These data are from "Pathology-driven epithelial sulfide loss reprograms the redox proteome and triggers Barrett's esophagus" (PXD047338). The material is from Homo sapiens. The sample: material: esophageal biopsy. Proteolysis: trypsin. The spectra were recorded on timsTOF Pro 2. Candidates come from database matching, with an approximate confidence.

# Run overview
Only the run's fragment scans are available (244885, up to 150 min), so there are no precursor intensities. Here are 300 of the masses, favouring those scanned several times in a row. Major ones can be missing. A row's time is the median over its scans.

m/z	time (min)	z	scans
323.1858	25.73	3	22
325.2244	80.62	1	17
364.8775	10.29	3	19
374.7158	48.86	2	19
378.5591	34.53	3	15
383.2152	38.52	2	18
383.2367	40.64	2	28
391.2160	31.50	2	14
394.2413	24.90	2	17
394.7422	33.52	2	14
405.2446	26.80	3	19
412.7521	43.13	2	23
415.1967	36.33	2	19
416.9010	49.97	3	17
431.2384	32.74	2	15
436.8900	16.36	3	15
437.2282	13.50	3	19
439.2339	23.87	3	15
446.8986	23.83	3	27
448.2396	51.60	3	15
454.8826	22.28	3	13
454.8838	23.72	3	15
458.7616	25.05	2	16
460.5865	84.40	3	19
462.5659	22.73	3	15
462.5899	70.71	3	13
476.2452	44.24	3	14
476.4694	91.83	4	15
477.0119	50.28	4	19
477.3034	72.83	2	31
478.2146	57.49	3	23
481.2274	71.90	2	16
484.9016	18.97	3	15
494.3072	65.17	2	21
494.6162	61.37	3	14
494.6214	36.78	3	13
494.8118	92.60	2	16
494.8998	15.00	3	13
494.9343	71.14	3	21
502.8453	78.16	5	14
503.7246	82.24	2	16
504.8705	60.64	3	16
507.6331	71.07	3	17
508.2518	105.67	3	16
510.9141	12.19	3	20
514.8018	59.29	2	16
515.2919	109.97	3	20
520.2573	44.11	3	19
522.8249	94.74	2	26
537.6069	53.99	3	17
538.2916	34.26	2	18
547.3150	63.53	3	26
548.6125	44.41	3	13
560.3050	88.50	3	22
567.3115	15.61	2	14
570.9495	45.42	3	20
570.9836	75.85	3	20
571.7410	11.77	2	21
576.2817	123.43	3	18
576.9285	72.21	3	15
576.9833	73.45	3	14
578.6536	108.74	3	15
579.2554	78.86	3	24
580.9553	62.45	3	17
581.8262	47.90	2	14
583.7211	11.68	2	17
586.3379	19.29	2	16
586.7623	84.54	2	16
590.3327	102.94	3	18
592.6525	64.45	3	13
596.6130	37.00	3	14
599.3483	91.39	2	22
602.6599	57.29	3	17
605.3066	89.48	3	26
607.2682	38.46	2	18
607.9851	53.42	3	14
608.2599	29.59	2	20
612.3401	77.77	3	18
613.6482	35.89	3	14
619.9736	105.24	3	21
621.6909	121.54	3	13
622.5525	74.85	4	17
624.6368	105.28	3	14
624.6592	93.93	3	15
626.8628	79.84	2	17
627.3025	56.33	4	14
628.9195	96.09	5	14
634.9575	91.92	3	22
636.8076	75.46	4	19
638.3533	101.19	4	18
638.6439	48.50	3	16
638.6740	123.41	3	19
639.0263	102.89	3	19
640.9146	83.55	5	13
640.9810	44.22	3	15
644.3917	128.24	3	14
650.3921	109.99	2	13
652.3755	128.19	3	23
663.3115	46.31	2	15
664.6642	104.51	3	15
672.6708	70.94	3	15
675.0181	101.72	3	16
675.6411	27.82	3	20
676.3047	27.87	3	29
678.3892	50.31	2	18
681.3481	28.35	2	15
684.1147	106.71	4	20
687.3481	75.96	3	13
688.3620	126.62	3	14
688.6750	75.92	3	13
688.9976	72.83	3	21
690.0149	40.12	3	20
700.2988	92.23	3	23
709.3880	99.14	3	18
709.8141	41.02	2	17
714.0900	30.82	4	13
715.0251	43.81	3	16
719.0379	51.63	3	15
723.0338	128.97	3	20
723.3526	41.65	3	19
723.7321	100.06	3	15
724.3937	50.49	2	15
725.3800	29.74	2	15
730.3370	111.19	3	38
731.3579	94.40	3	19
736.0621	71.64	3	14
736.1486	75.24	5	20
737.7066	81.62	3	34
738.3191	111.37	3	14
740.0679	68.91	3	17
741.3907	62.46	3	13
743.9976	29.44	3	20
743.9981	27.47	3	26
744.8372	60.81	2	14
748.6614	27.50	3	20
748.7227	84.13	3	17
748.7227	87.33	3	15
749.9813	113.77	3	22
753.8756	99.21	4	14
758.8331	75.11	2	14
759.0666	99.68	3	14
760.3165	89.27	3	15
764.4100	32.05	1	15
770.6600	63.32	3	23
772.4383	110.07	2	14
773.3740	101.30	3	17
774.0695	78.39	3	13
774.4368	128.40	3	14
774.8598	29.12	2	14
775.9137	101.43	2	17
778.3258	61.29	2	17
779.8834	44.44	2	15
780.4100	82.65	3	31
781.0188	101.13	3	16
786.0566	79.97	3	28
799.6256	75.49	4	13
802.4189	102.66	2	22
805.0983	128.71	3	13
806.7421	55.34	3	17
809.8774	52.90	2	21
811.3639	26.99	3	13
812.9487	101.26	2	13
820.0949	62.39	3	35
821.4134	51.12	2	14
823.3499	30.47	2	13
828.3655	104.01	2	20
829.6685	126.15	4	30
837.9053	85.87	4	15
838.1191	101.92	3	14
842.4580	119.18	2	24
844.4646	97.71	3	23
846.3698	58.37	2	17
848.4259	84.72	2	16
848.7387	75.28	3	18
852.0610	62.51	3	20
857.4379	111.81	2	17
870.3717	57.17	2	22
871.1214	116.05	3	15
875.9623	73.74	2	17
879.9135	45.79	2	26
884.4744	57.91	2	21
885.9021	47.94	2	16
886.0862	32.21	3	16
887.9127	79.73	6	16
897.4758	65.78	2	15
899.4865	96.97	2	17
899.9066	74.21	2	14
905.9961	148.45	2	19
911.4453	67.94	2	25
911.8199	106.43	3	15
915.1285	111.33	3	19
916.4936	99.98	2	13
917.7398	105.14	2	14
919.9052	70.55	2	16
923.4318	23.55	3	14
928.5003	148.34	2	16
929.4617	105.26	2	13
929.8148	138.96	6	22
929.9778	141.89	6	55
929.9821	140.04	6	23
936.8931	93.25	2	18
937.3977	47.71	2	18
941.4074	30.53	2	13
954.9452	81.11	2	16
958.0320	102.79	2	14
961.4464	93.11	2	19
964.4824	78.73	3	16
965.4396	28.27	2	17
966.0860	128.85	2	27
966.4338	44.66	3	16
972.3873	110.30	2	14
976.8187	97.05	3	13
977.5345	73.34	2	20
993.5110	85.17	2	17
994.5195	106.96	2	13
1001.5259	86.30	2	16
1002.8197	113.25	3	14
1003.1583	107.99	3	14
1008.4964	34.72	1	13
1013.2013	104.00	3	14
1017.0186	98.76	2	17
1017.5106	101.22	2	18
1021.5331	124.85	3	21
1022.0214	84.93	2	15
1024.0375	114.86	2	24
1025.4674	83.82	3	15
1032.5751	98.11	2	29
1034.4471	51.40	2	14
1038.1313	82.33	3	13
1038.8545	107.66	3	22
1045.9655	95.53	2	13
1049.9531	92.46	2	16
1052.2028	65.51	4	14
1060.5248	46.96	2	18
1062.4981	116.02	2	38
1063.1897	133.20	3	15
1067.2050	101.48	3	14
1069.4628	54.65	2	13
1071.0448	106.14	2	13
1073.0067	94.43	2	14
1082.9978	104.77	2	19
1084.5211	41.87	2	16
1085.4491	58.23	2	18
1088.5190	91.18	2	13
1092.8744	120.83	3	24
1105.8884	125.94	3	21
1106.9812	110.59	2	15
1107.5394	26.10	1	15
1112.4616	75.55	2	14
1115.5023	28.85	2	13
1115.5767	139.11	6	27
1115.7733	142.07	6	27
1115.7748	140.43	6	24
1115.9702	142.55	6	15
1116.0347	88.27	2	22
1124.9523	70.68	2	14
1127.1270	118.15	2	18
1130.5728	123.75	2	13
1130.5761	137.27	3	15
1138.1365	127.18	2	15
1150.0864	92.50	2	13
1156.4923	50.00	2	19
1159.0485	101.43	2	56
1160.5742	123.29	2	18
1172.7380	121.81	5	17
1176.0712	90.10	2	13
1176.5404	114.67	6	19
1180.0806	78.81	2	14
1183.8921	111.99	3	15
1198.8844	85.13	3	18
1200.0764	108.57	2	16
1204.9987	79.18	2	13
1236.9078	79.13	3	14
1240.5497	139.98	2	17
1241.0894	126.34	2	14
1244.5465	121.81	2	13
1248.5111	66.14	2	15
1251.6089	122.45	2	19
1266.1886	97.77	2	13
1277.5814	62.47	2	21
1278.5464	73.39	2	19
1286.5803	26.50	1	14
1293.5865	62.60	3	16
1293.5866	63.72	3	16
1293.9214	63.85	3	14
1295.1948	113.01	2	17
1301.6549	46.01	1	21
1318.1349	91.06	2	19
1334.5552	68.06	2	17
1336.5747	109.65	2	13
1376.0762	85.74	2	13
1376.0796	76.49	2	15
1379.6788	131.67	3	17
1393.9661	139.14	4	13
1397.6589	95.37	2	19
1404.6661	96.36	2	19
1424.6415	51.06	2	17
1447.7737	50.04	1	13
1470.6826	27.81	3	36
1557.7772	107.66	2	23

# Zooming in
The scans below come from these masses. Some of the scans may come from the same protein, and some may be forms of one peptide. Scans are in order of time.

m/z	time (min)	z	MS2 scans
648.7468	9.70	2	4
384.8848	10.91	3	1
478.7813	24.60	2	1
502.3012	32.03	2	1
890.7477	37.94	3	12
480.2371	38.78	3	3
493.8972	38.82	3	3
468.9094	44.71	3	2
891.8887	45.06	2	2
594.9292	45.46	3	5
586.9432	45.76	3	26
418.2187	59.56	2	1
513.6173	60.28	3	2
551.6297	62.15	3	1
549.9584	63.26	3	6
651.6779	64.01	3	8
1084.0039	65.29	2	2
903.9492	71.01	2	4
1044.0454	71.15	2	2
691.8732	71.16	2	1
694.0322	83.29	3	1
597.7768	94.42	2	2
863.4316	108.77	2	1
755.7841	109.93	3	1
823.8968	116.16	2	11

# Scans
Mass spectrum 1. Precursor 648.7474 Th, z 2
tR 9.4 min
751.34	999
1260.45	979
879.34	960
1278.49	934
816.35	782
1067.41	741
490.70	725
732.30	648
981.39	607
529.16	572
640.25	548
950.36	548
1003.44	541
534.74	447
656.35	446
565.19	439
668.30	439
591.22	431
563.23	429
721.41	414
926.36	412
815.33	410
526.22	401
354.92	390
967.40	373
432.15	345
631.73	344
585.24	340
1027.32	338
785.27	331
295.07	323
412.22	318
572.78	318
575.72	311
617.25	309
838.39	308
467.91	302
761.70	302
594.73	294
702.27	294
Ions assigned: y7 at 879.34, y9 at 1067.41, y8^2 at 490.70, y6 at 732.30, precursor-NH3^2 at 640.25, b5 at 565.19, b7 at 785.27
Interpretation: DNSTM[Oxidation]GYMM[Dioxidation]AK (uncertain); alternatively DNSTM[Oxidation]GYM[Dioxidation]MAK (outside chance)
The fragments leave the site open.

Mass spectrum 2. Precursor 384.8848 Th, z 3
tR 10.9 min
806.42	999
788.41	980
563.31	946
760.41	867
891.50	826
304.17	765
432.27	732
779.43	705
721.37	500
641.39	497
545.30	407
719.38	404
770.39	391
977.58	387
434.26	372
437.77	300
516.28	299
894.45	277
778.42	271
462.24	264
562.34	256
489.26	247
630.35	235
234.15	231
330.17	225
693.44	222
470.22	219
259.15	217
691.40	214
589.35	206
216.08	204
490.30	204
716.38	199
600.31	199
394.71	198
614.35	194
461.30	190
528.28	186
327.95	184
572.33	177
Ions assigned: b7 at 806.42, b7-H2O at 788.41, y5 at 563.31, b2 at 304.17, b3 at 432.27, y7 at 721.37, b6 at 719.38, y4 at 434.26, a7 at 778.42, y2 at 234.15, int ESI at 330.17, b7-H2O^2 at 394.71, b5-H2O at 572.33
Interpretation: RFKGTESISK (secure)

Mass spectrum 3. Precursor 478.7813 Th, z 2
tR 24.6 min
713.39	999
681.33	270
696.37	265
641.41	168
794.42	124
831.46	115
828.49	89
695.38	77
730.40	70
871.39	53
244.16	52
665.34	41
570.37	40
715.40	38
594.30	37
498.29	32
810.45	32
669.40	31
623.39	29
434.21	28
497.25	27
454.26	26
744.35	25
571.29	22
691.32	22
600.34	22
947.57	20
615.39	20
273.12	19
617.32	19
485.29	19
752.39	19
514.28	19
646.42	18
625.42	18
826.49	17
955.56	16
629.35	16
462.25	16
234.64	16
Ions assigned: b6 at 713.39, b6-NH3 at 696.37, y7 at 828.49, b6-H2O at 695.38, y2 at 244.16, b7 at 810.45, y4-H2O at 454.26, b4 at 485.29
Interpretation: QSLRLDPK (probable)

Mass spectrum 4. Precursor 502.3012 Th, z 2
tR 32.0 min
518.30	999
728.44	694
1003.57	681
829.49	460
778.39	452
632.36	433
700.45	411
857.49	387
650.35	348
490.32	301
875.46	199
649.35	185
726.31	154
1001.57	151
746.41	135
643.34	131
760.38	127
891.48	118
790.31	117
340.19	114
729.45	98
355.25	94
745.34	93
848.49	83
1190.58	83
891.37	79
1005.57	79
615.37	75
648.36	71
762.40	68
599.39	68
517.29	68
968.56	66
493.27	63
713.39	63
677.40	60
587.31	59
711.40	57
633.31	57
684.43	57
Ions assigned: b4 at 518.30, b6 at 728.44, y7-H2O at 829.49, a6 at 700.45, b7 at 857.49, y5 at 649.35, b3 at 355.25, b5 at 615.37
Interpretation: RVVYPLEK (secure)

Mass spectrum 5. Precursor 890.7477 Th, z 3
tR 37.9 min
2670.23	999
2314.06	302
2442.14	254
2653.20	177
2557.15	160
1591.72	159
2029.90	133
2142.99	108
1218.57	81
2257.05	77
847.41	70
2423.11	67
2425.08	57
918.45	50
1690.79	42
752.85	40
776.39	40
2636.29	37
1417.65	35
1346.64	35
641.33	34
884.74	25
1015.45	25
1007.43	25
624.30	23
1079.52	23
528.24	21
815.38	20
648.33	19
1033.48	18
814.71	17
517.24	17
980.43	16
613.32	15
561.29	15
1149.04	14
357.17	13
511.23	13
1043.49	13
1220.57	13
Ions assigned: no ion series assigned
Interpretation: no peptide assigned

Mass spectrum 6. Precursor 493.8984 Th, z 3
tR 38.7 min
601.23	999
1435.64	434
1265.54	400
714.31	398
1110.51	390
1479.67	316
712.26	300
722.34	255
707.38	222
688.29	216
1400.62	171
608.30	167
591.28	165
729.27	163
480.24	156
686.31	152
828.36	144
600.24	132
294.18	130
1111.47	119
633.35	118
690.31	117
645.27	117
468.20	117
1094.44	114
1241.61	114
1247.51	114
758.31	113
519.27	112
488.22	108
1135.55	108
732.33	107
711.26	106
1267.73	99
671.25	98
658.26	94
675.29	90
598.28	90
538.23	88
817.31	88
Ions assigned: precursor at 1479.67, y6 at 722.34, y5 at 608.30, y5-NH3 at 591.28, y4 at 480.24, y2 at 294.18, precursor-NH3^3 at 488.22, y12-NH3^2 at 675.29, y9^2 at 538.23
Interpretation: LGHPDTLNQGEFK with an aluminium ion in place of three protons (+23.958 Da) (unlocalised) (probable)

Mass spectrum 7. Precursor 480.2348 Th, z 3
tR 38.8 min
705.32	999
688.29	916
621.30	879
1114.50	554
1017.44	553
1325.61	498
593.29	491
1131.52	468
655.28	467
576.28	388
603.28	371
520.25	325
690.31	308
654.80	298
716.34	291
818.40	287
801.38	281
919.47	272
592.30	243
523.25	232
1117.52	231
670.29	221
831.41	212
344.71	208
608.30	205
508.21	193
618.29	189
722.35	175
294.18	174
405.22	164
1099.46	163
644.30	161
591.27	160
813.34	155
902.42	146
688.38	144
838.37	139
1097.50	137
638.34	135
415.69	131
Ions assigned: y6 at 705.32, y6-NH3 at 688.29, b6 at 621.30, y10-NH3 at 1114.50, y9-NH3 at 1017.44, y12 at 1325.61, y10 at 1131.52, b6-H2O at 603.28, b5 at 520.25, y12-NH3^2 at 654.80, y7 at 818.40, y7-NH3 at 801.38, b8 at 831.41, y5 at 608.30, y2 at 294.18, b4 at 405.22, y5-NH3 at 591.27, y8-NH3 at 902.42
Interpretation: LGHPDTLN[Ammonia-loss]QGEFK (favoured)

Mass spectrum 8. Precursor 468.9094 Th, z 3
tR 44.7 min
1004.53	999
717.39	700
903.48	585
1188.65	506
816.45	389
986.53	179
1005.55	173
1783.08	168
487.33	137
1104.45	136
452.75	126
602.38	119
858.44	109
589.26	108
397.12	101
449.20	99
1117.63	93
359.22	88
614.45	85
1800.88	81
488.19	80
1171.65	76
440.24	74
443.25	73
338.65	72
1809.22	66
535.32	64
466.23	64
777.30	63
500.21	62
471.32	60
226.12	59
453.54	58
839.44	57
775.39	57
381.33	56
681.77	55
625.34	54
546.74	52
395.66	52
Ions assigned: y9 at 1004.53, y6 at 717.39, y8 at 903.48, y11 at 1188.65, y7 at 816.45, y9-H2O at 986.53, y4 at 487.33, y10 at 1117.63
Interpretation: SEAITSVDDAIRK (probable)

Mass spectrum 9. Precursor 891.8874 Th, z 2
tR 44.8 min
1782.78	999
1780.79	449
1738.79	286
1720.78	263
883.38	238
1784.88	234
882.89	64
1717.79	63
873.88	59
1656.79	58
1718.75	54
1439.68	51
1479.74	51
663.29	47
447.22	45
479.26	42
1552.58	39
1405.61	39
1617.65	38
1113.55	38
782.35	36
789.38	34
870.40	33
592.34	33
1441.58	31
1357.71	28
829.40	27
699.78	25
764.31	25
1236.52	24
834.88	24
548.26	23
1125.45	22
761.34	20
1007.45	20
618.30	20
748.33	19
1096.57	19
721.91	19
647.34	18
Ions assigned: precursor at 1782.78, precursor-NH3^2 at 883.38, precursor-H2O^2 at 882.89, y6 at 663.29, y4 at 447.22, b4 at 479.26, b5 at 592.34, y12 at 1441.58, y5 at 548.26
Interpretation: VIEHIM[Oxidation]EDLDTNADK with an aluminium ion in place of three protons (+23.958 Da); the site is not settled (uncertain)

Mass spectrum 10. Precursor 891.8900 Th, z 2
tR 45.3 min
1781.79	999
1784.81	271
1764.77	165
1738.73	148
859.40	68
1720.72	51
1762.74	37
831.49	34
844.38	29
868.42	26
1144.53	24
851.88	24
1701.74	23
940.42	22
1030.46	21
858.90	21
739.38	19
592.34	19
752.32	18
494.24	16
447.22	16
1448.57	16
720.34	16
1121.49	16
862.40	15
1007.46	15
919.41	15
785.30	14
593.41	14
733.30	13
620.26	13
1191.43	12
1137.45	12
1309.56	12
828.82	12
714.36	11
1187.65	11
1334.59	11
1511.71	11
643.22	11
Ions assigned: b7 at 868.42, b6 at 739.38, b5 at 592.34, b13-H2O^2 at 752.32, y4 at 447.22, y10 at 1191.43
Interpretation: VIEHIM[Oxidation]EDLDTNADK and an aluminium ion in place of three protons (+23.958 Da), position not fixed by the fragments (uncertain)

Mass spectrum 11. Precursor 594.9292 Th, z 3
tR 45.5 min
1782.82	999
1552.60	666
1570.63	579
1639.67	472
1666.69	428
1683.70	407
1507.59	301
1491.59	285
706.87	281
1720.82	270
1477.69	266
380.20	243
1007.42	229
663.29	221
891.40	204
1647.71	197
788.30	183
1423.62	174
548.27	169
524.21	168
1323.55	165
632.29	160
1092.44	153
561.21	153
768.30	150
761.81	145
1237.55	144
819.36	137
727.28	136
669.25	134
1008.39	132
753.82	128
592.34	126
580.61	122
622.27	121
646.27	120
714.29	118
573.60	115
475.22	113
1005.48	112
Ions assigned: y13-H2O at 1552.60, y13 at 1570.63, y14-NH3 at 1666.69, y14 at 1683.70, b8 at 1007.42, y6 at 663.29, y8 at 891.40, y5 at 548.27, y13^3 at 524.21, b5 at 592.34, y6-NH3 at 646.27, precursor-CH4SO^3 at 573.60
Interpretation: VIEHIM[Oxidation]EDLDTNADK + an aluminium ion in place of three protons (+23.958 Da) (site open) (probable)

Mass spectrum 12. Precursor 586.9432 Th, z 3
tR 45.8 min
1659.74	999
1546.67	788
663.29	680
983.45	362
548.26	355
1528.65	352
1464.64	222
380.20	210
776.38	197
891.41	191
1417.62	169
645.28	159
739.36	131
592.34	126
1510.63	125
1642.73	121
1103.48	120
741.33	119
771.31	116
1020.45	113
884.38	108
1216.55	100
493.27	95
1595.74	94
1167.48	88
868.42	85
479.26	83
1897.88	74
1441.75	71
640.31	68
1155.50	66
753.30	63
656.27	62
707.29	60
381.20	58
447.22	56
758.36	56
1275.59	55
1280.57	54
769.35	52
Against scan 11, this peptide measures about 23.96 Da lighter. The peaks in common include that scan's b5, y5, y6 and y8. Moved by the same mass: that scan's b8 to 983.45, y13 to 1546.67, y14 to 1659.74.
Ions assigned: y14 at 1659.74, y13 at 1546.67, y6 at 663.29, b8 at 983.45, y5 at 548.26, y13-H2O at 1528.65, y7 at 776.38, y8 at 891.41, y12 at 1417.62, y6-H2O at 645.28, b5 at 592.34, y14-NH3 at 1642.73, y10-CH4SO at 1103.48, y9 at 1020.45, y14-CH4SO at 1595.74, y10 at 1167.48, b7 at 868.42, b4 at 479.26, y4 at 447.22, y7-H2O at 758.36, y11 at 1280.57
Interpretation: VIEHIM[Oxidation]EDLDTNADK (secure)

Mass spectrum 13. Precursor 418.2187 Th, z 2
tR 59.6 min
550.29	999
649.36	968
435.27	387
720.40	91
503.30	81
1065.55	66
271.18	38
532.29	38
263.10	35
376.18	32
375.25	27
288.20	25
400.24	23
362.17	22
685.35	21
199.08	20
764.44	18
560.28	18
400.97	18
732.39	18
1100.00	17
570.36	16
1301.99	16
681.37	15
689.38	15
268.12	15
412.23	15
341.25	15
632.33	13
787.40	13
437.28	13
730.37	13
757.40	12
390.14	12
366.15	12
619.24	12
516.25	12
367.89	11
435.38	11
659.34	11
Ions assigned: y4 at 550.29, y5 at 649.36, y3 at 435.27, y6 at 720.40, y4-H2O at 532.29, int DF at 263.10, int DFL at 376.18, y2 at 288.20, y5-NH3 at 632.33
Interpretation: DAVDFLR (secure)

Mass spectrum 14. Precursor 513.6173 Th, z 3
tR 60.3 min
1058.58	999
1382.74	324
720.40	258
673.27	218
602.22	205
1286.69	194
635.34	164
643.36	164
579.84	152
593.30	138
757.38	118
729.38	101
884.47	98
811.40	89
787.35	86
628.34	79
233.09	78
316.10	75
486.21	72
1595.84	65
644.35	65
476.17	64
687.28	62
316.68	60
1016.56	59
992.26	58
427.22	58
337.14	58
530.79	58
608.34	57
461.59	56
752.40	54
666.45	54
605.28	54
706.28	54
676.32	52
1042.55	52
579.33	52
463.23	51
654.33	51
Ions assigned: y9 at 1058.58, y12 at 1382.74, y13^2 at 720.40, y11^2 at 643.36, y5^2 at 316.68, int PLSE at 427.22, y12^3 at 461.59, y10^2 at 579.33
Interpretation: VGPQVPLSEPGFRR (probable)

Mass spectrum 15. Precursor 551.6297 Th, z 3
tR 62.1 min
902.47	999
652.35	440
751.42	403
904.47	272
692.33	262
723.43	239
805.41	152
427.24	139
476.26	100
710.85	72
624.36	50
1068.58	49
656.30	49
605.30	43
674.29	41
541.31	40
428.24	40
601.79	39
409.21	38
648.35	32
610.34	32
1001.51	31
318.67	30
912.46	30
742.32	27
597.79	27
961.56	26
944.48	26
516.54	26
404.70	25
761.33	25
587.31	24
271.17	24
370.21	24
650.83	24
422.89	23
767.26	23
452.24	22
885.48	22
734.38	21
Ions assigned: y8 at 902.47, b6 at 652.35, b7 at 751.42, y6 at 692.33, y7 at 805.41, b4 at 427.24, y4 at 476.26, y5 at 605.30, b9 at 961.56, b7-NH3 at 734.38
Interpretation: NRVGPQVPLSEPGFR (secure)

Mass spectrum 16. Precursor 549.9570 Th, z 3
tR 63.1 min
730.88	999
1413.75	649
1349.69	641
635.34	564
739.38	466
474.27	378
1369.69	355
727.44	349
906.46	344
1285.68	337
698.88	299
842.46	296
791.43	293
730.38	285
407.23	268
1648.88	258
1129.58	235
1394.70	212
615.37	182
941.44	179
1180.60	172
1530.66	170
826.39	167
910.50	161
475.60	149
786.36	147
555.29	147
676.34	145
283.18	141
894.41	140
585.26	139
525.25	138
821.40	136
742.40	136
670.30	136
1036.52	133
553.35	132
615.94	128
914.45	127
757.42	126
Ions assigned: y13-NH3^2 at 730.88, y13-CH4SO at 1413.75, y12 at 1349.69, y5 at 635.34, y13^2 at 739.38, y8 at 906.46, y8-CH4SO at 842.46, y7 at 791.43, y13-H2O^2 at 730.38, y3 at 407.23, b7 at 742.40, b9 at 914.45
Interpretation: AVQSLDKN[Deamidated]GVDLLM[Oxidation]K (secure)

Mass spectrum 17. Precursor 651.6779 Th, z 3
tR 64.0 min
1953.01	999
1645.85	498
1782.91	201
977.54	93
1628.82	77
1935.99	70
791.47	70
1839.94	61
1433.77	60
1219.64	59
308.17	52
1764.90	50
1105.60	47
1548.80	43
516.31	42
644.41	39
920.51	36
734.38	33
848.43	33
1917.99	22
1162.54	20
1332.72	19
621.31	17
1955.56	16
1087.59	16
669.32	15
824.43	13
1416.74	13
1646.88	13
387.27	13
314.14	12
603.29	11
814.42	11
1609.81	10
Ions assigned: precursor at 1953.01, y14 at 1645.85, y15 at 1782.91, y8 at 977.54, y14-NH3 at 1628.82, y6 at 791.47, y16 at 1839.94, y12 at 1433.77, y10 at 1219.64, b3 at 308.17, y15-H2O at 1764.90, y9 at 1105.60, y13 at 1548.80, y4 at 516.31, y5 at 644.41, y7 at 920.51, b7 at 734.38, b8 at 848.43, b11 at 1162.54, y11 at 1332.72, b6 at 621.31, y9-H2O at 1087.59, int PDTLNQ at 669.32, y12-NH3 at 1416.74, y3 at 387.27, int PDT at 314.14, b6-H2O at 603.29, y14-H2O^2 at 814.42
Interpretation: LGHPDTLNQGEFKELVR (secure)

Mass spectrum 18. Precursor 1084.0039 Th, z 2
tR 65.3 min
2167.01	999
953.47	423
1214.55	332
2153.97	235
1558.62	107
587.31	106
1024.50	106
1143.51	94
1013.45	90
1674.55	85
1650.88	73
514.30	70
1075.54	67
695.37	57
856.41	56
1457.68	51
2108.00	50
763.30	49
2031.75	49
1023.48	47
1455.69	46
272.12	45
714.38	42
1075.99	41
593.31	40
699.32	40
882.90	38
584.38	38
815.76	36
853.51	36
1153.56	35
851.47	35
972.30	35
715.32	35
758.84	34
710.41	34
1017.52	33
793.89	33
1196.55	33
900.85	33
Ions assigned: precursor at 2167.01, y9 at 953.47, b12 at 1214.55, y5 at 587.31, y10 at 1024.50, b11 at 1143.51, b7-H2O at 695.37, y8 at 856.41, y11 at 1153.56, b12-H2O at 1196.55
Interpretation: AASQILEN[Deamidated]GEEAPGPDPSLDR (favoured); alternatively AASQ[Deamidated]ILENGEEAPGPDPSLDR (outside chance)
The fragments leave the site open.

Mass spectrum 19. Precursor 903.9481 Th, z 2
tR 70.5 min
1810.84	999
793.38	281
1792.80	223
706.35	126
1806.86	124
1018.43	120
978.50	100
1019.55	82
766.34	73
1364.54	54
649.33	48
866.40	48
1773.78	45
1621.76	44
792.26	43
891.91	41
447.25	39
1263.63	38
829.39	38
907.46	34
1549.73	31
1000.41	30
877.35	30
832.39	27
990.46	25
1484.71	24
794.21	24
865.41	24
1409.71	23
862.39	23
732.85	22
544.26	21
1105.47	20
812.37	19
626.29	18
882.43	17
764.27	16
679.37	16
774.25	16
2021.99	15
Ions assigned: y8 at 978.50, y6 at 766.34, y11 at 1263.63, b8 at 829.39, y7 at 865.41, b5 at 544.26
Interpretation: LAEETDGIIVSNDQFR (probable)

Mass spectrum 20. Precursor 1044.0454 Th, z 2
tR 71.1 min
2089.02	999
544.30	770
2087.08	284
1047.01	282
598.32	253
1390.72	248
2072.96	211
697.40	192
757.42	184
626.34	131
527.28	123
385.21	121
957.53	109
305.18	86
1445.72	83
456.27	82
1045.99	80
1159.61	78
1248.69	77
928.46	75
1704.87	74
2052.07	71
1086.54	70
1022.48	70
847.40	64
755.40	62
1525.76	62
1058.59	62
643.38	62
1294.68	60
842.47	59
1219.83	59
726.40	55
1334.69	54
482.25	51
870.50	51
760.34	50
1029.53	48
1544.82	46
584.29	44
Ions assigned: y6 at 544.30, b7 at 598.32, y15 at 1390.72, b8 at 697.40, y8 at 757.42, y7-NH3 at 626.34, b6 at 527.28, b4 at 385.21, y10 at 957.53, y3 at 305.18, y12 at 1159.61, b11 at 928.46, b17-H2O at 1525.76, y11 at 1058.59, y7 at 643.38, y9 at 870.50, b12 at 1029.53
Interpretation: AELAAAAVGSSTTSINVPAAASK (secure)

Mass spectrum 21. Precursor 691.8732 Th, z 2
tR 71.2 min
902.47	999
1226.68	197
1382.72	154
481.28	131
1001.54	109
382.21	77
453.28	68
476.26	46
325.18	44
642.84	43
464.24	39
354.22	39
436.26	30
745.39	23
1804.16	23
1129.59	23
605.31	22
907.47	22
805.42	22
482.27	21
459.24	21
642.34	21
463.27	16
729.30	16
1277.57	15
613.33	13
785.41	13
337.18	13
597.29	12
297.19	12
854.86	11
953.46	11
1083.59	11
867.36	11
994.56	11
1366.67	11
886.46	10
Against scan 15, the neutral mass is about 270.14 Da lighter. The peaks in common include scan 15's y4, y5, y7 and y8. Moved by the same mass: that scan's b6 to 382.21 (b4 here), b7 to 481.28 (b5 here).
Ions assigned: y8 at 902.47, y11 at 1226.68, b5 at 481.28, y9 at 1001.54, b4 at 382.21, a5 at 453.28, y4 at 476.26, int PQV at 325.18, b5-NH3 at 464.24, y10 at 1129.59, y5 at 605.31, y7 at 805.42, y4-NH3 at 459.24, y12^2 at 642.34, b5-H2O at 463.27
Interpretation: VGPQVPLSEPGFR (secure)

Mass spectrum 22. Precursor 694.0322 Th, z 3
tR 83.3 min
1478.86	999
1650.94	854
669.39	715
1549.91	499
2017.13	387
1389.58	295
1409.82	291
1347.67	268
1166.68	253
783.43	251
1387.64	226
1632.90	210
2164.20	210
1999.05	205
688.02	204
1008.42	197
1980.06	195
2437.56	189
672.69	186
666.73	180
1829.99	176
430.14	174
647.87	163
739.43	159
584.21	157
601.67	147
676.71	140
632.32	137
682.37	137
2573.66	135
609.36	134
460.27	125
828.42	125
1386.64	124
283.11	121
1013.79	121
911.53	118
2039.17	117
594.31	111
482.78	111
Ions assigned: y14 at 1478.86, y16 at 1650.94, y6 at 669.39, y15 at 1549.91, y11 at 1166.68, y7 at 783.43, precursor-H2O^3 at 688.02, b4 at 430.14, y12^2 at 647.87, b6-H2O at 584.21, y8 at 911.53
Interpretation: [Gln->pyro-Glu]-QGNM[Oxidation]TAALQAALKNPPINTK (probable)

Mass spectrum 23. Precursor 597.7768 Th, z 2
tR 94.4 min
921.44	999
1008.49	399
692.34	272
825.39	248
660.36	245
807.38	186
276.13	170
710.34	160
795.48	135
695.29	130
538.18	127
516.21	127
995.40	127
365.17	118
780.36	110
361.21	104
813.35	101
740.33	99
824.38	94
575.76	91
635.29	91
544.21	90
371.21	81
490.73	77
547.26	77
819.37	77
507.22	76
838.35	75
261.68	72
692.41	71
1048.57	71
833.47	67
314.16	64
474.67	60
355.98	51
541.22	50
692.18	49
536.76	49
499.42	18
Ions assigned: no ion series assigned
Interpretation: unknown

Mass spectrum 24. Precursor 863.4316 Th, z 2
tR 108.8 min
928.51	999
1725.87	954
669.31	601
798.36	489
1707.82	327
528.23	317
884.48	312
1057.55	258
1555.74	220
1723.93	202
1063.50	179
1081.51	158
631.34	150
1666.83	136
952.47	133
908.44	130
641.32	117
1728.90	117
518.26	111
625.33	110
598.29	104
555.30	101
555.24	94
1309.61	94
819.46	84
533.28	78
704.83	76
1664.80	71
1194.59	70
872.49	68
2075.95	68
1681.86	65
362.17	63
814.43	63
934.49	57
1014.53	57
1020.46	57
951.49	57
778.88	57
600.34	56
Ions assigned: y8 at 928.51, precursor at 1725.87, b7 at 798.36, y13 at 1555.74, y9-H2O at 1063.50, y9 at 1081.51, y5 at 631.34, y4 at 518.26, y11 at 1309.61, y10 at 1194.59, int FVD at 362.17, y7-NH3 at 814.43
Interpretation: AVFVDLEPTVIDEVR and an aluminium ion in place of three protons (+23.958 Da), position not fixed by the fragments (probable)

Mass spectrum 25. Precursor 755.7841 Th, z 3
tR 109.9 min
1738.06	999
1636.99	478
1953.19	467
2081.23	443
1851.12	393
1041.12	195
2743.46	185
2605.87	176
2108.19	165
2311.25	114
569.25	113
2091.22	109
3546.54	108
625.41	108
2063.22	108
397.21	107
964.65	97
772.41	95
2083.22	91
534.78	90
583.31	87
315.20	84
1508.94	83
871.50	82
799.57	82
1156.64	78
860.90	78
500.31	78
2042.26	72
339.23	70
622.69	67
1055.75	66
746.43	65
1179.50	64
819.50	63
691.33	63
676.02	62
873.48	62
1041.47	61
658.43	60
Ions assigned: y16 at 1738.06, y15 at 1636.99, y19 at 2081.23, y17 at 1851.12, y19^2 at 1041.12, b20 at 2091.22, y19-H2O at 2063.22, b4-H2O at 397.21, y9 at 964.65, y13 at 1508.94
Interpretation: ALETLTGALFQRPPLIAAVKR (probable)

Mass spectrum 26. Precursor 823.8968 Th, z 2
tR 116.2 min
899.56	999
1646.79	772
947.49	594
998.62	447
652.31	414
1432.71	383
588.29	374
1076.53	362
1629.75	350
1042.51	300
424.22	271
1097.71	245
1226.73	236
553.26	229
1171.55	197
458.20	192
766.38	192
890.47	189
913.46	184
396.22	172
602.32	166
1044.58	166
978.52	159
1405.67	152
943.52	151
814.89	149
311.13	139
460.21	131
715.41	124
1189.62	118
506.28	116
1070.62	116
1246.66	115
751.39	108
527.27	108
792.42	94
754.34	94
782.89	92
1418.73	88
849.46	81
Ions assigned: precursor at 1646.79, y8 at 1042.51, y9 at 1171.55, y7 at 913.46, y11 at 1405.67, precursor-H2O^2 at 814.89
Interpretation: QLSFEEFIM[Dioxidation]LMAR (outside chance); alternatively QLSFEEFIMLM[Dioxidation]AR (outside chance)
The fragments leave the site open.

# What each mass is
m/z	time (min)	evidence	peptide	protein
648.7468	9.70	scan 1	DNSTM[Oxidation]GYMM[Dioxidation]AK (site uncertain)	HSP90AB1 (or a close relative)
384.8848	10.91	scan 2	RFKGTESISK	FKBP3
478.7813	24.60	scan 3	QSLRLDPK	TECR
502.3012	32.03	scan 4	RVVYPLEK	DKC1
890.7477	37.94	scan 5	not assigned	-
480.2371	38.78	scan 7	LGHPDTLN[Ammonia-loss]QGEFK (uncertain)	S100A9, if the peptide is right
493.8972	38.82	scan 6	LGHPDTLNQGEFK with an aluminium ion in place of three protons (+23.958 Da) (unlocalised)	S100A9
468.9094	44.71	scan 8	SEAITSVDDAIRK	EPS8L2
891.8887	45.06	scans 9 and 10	VIEHIM[Oxidation]EDLDTNADK, carrying an aluminium ion in place of three protons (+23.958 Da) at an undetermined site (only a guess)	S100A9, if the peptide is right
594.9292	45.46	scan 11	VIEHIM[Oxidation]EDLDTNADK + an aluminium ion in place of three protons (+23.958 Da) (site open)	S100A9
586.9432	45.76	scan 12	VIEHIM[Oxidation]EDLDTNADK	S100A9
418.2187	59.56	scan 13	DAVDFLR	EPS8L2
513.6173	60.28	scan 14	VGPQVPLSEPGFRR	EPS8L2
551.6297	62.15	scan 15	NRVGPQVPLSEPGFR	EPS8L2
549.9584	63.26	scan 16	AVQSLDKN[Deamidated]GVDLLM[Oxidation]K	ARPC5
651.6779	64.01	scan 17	LGHPDTLNQGEFKELVR	S100A9
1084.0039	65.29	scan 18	AASQILEN[Deamidated]GEEAPGPDPSLDR (uncertain)	SYTL1, if the peptide is right
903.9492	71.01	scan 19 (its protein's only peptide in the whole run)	LAEETDGIIVSNDQFR	KHNYN (rests on one peptide)
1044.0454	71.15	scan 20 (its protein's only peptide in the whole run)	AELAAAAVGSSTTSINVPAAASK	TUBGCP2 (rests on one peptide)
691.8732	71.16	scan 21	VGPQVPLSEPGFR	EPS8L2
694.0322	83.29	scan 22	[Gln->pyro-Glu]-QGNM[Oxidation]TAALQAALKNPPINTK	ARPC5
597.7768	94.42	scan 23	not assigned	-
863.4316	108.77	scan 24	AVFVDLEPTVIDEVR + an aluminium ion in place of three protons (+23.958 Da) (site open)	TUBA1A (or a close relative)
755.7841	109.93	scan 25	ALETLTGALFQRPPLIAAVKR	DKC1
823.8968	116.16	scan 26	QLSFEEFIM[Dioxidation]LMAR (only a guess)	S100A9, if the peptide is right

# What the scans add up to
- Scans 4 and 25: 2 peptides of H/ACA ribonucleoprotein complex subunit DKC1 (DKC1, O60832). These scans cover residues 172-192 and 284-291 of its 514 residues.
- Scans 6, 11, 12 and 17: 3 peptides of Protein S100-A9 (S100A9, P06702). These scans cover residues 26-42 and 58-72 of its 114 residues. Scans 7, 9, 10 and 26 may belong here too.
- Scans 8, 13, 14, 15 and 21: 5 peptides of Epidermal growth factor receptor kinase substrate 8-like protein 2 (EPS8L2, Q9H6S3). These scans cover residues 65-77, 222-237 and 375-381 of its 715 residues.
- Scans 16 and 22: 2 peptides of Actin-related protein 2/3 complex subunit 5 (ARPC5, O15511). These scans cover residues 48-67 and 94-108 of its 151 residues.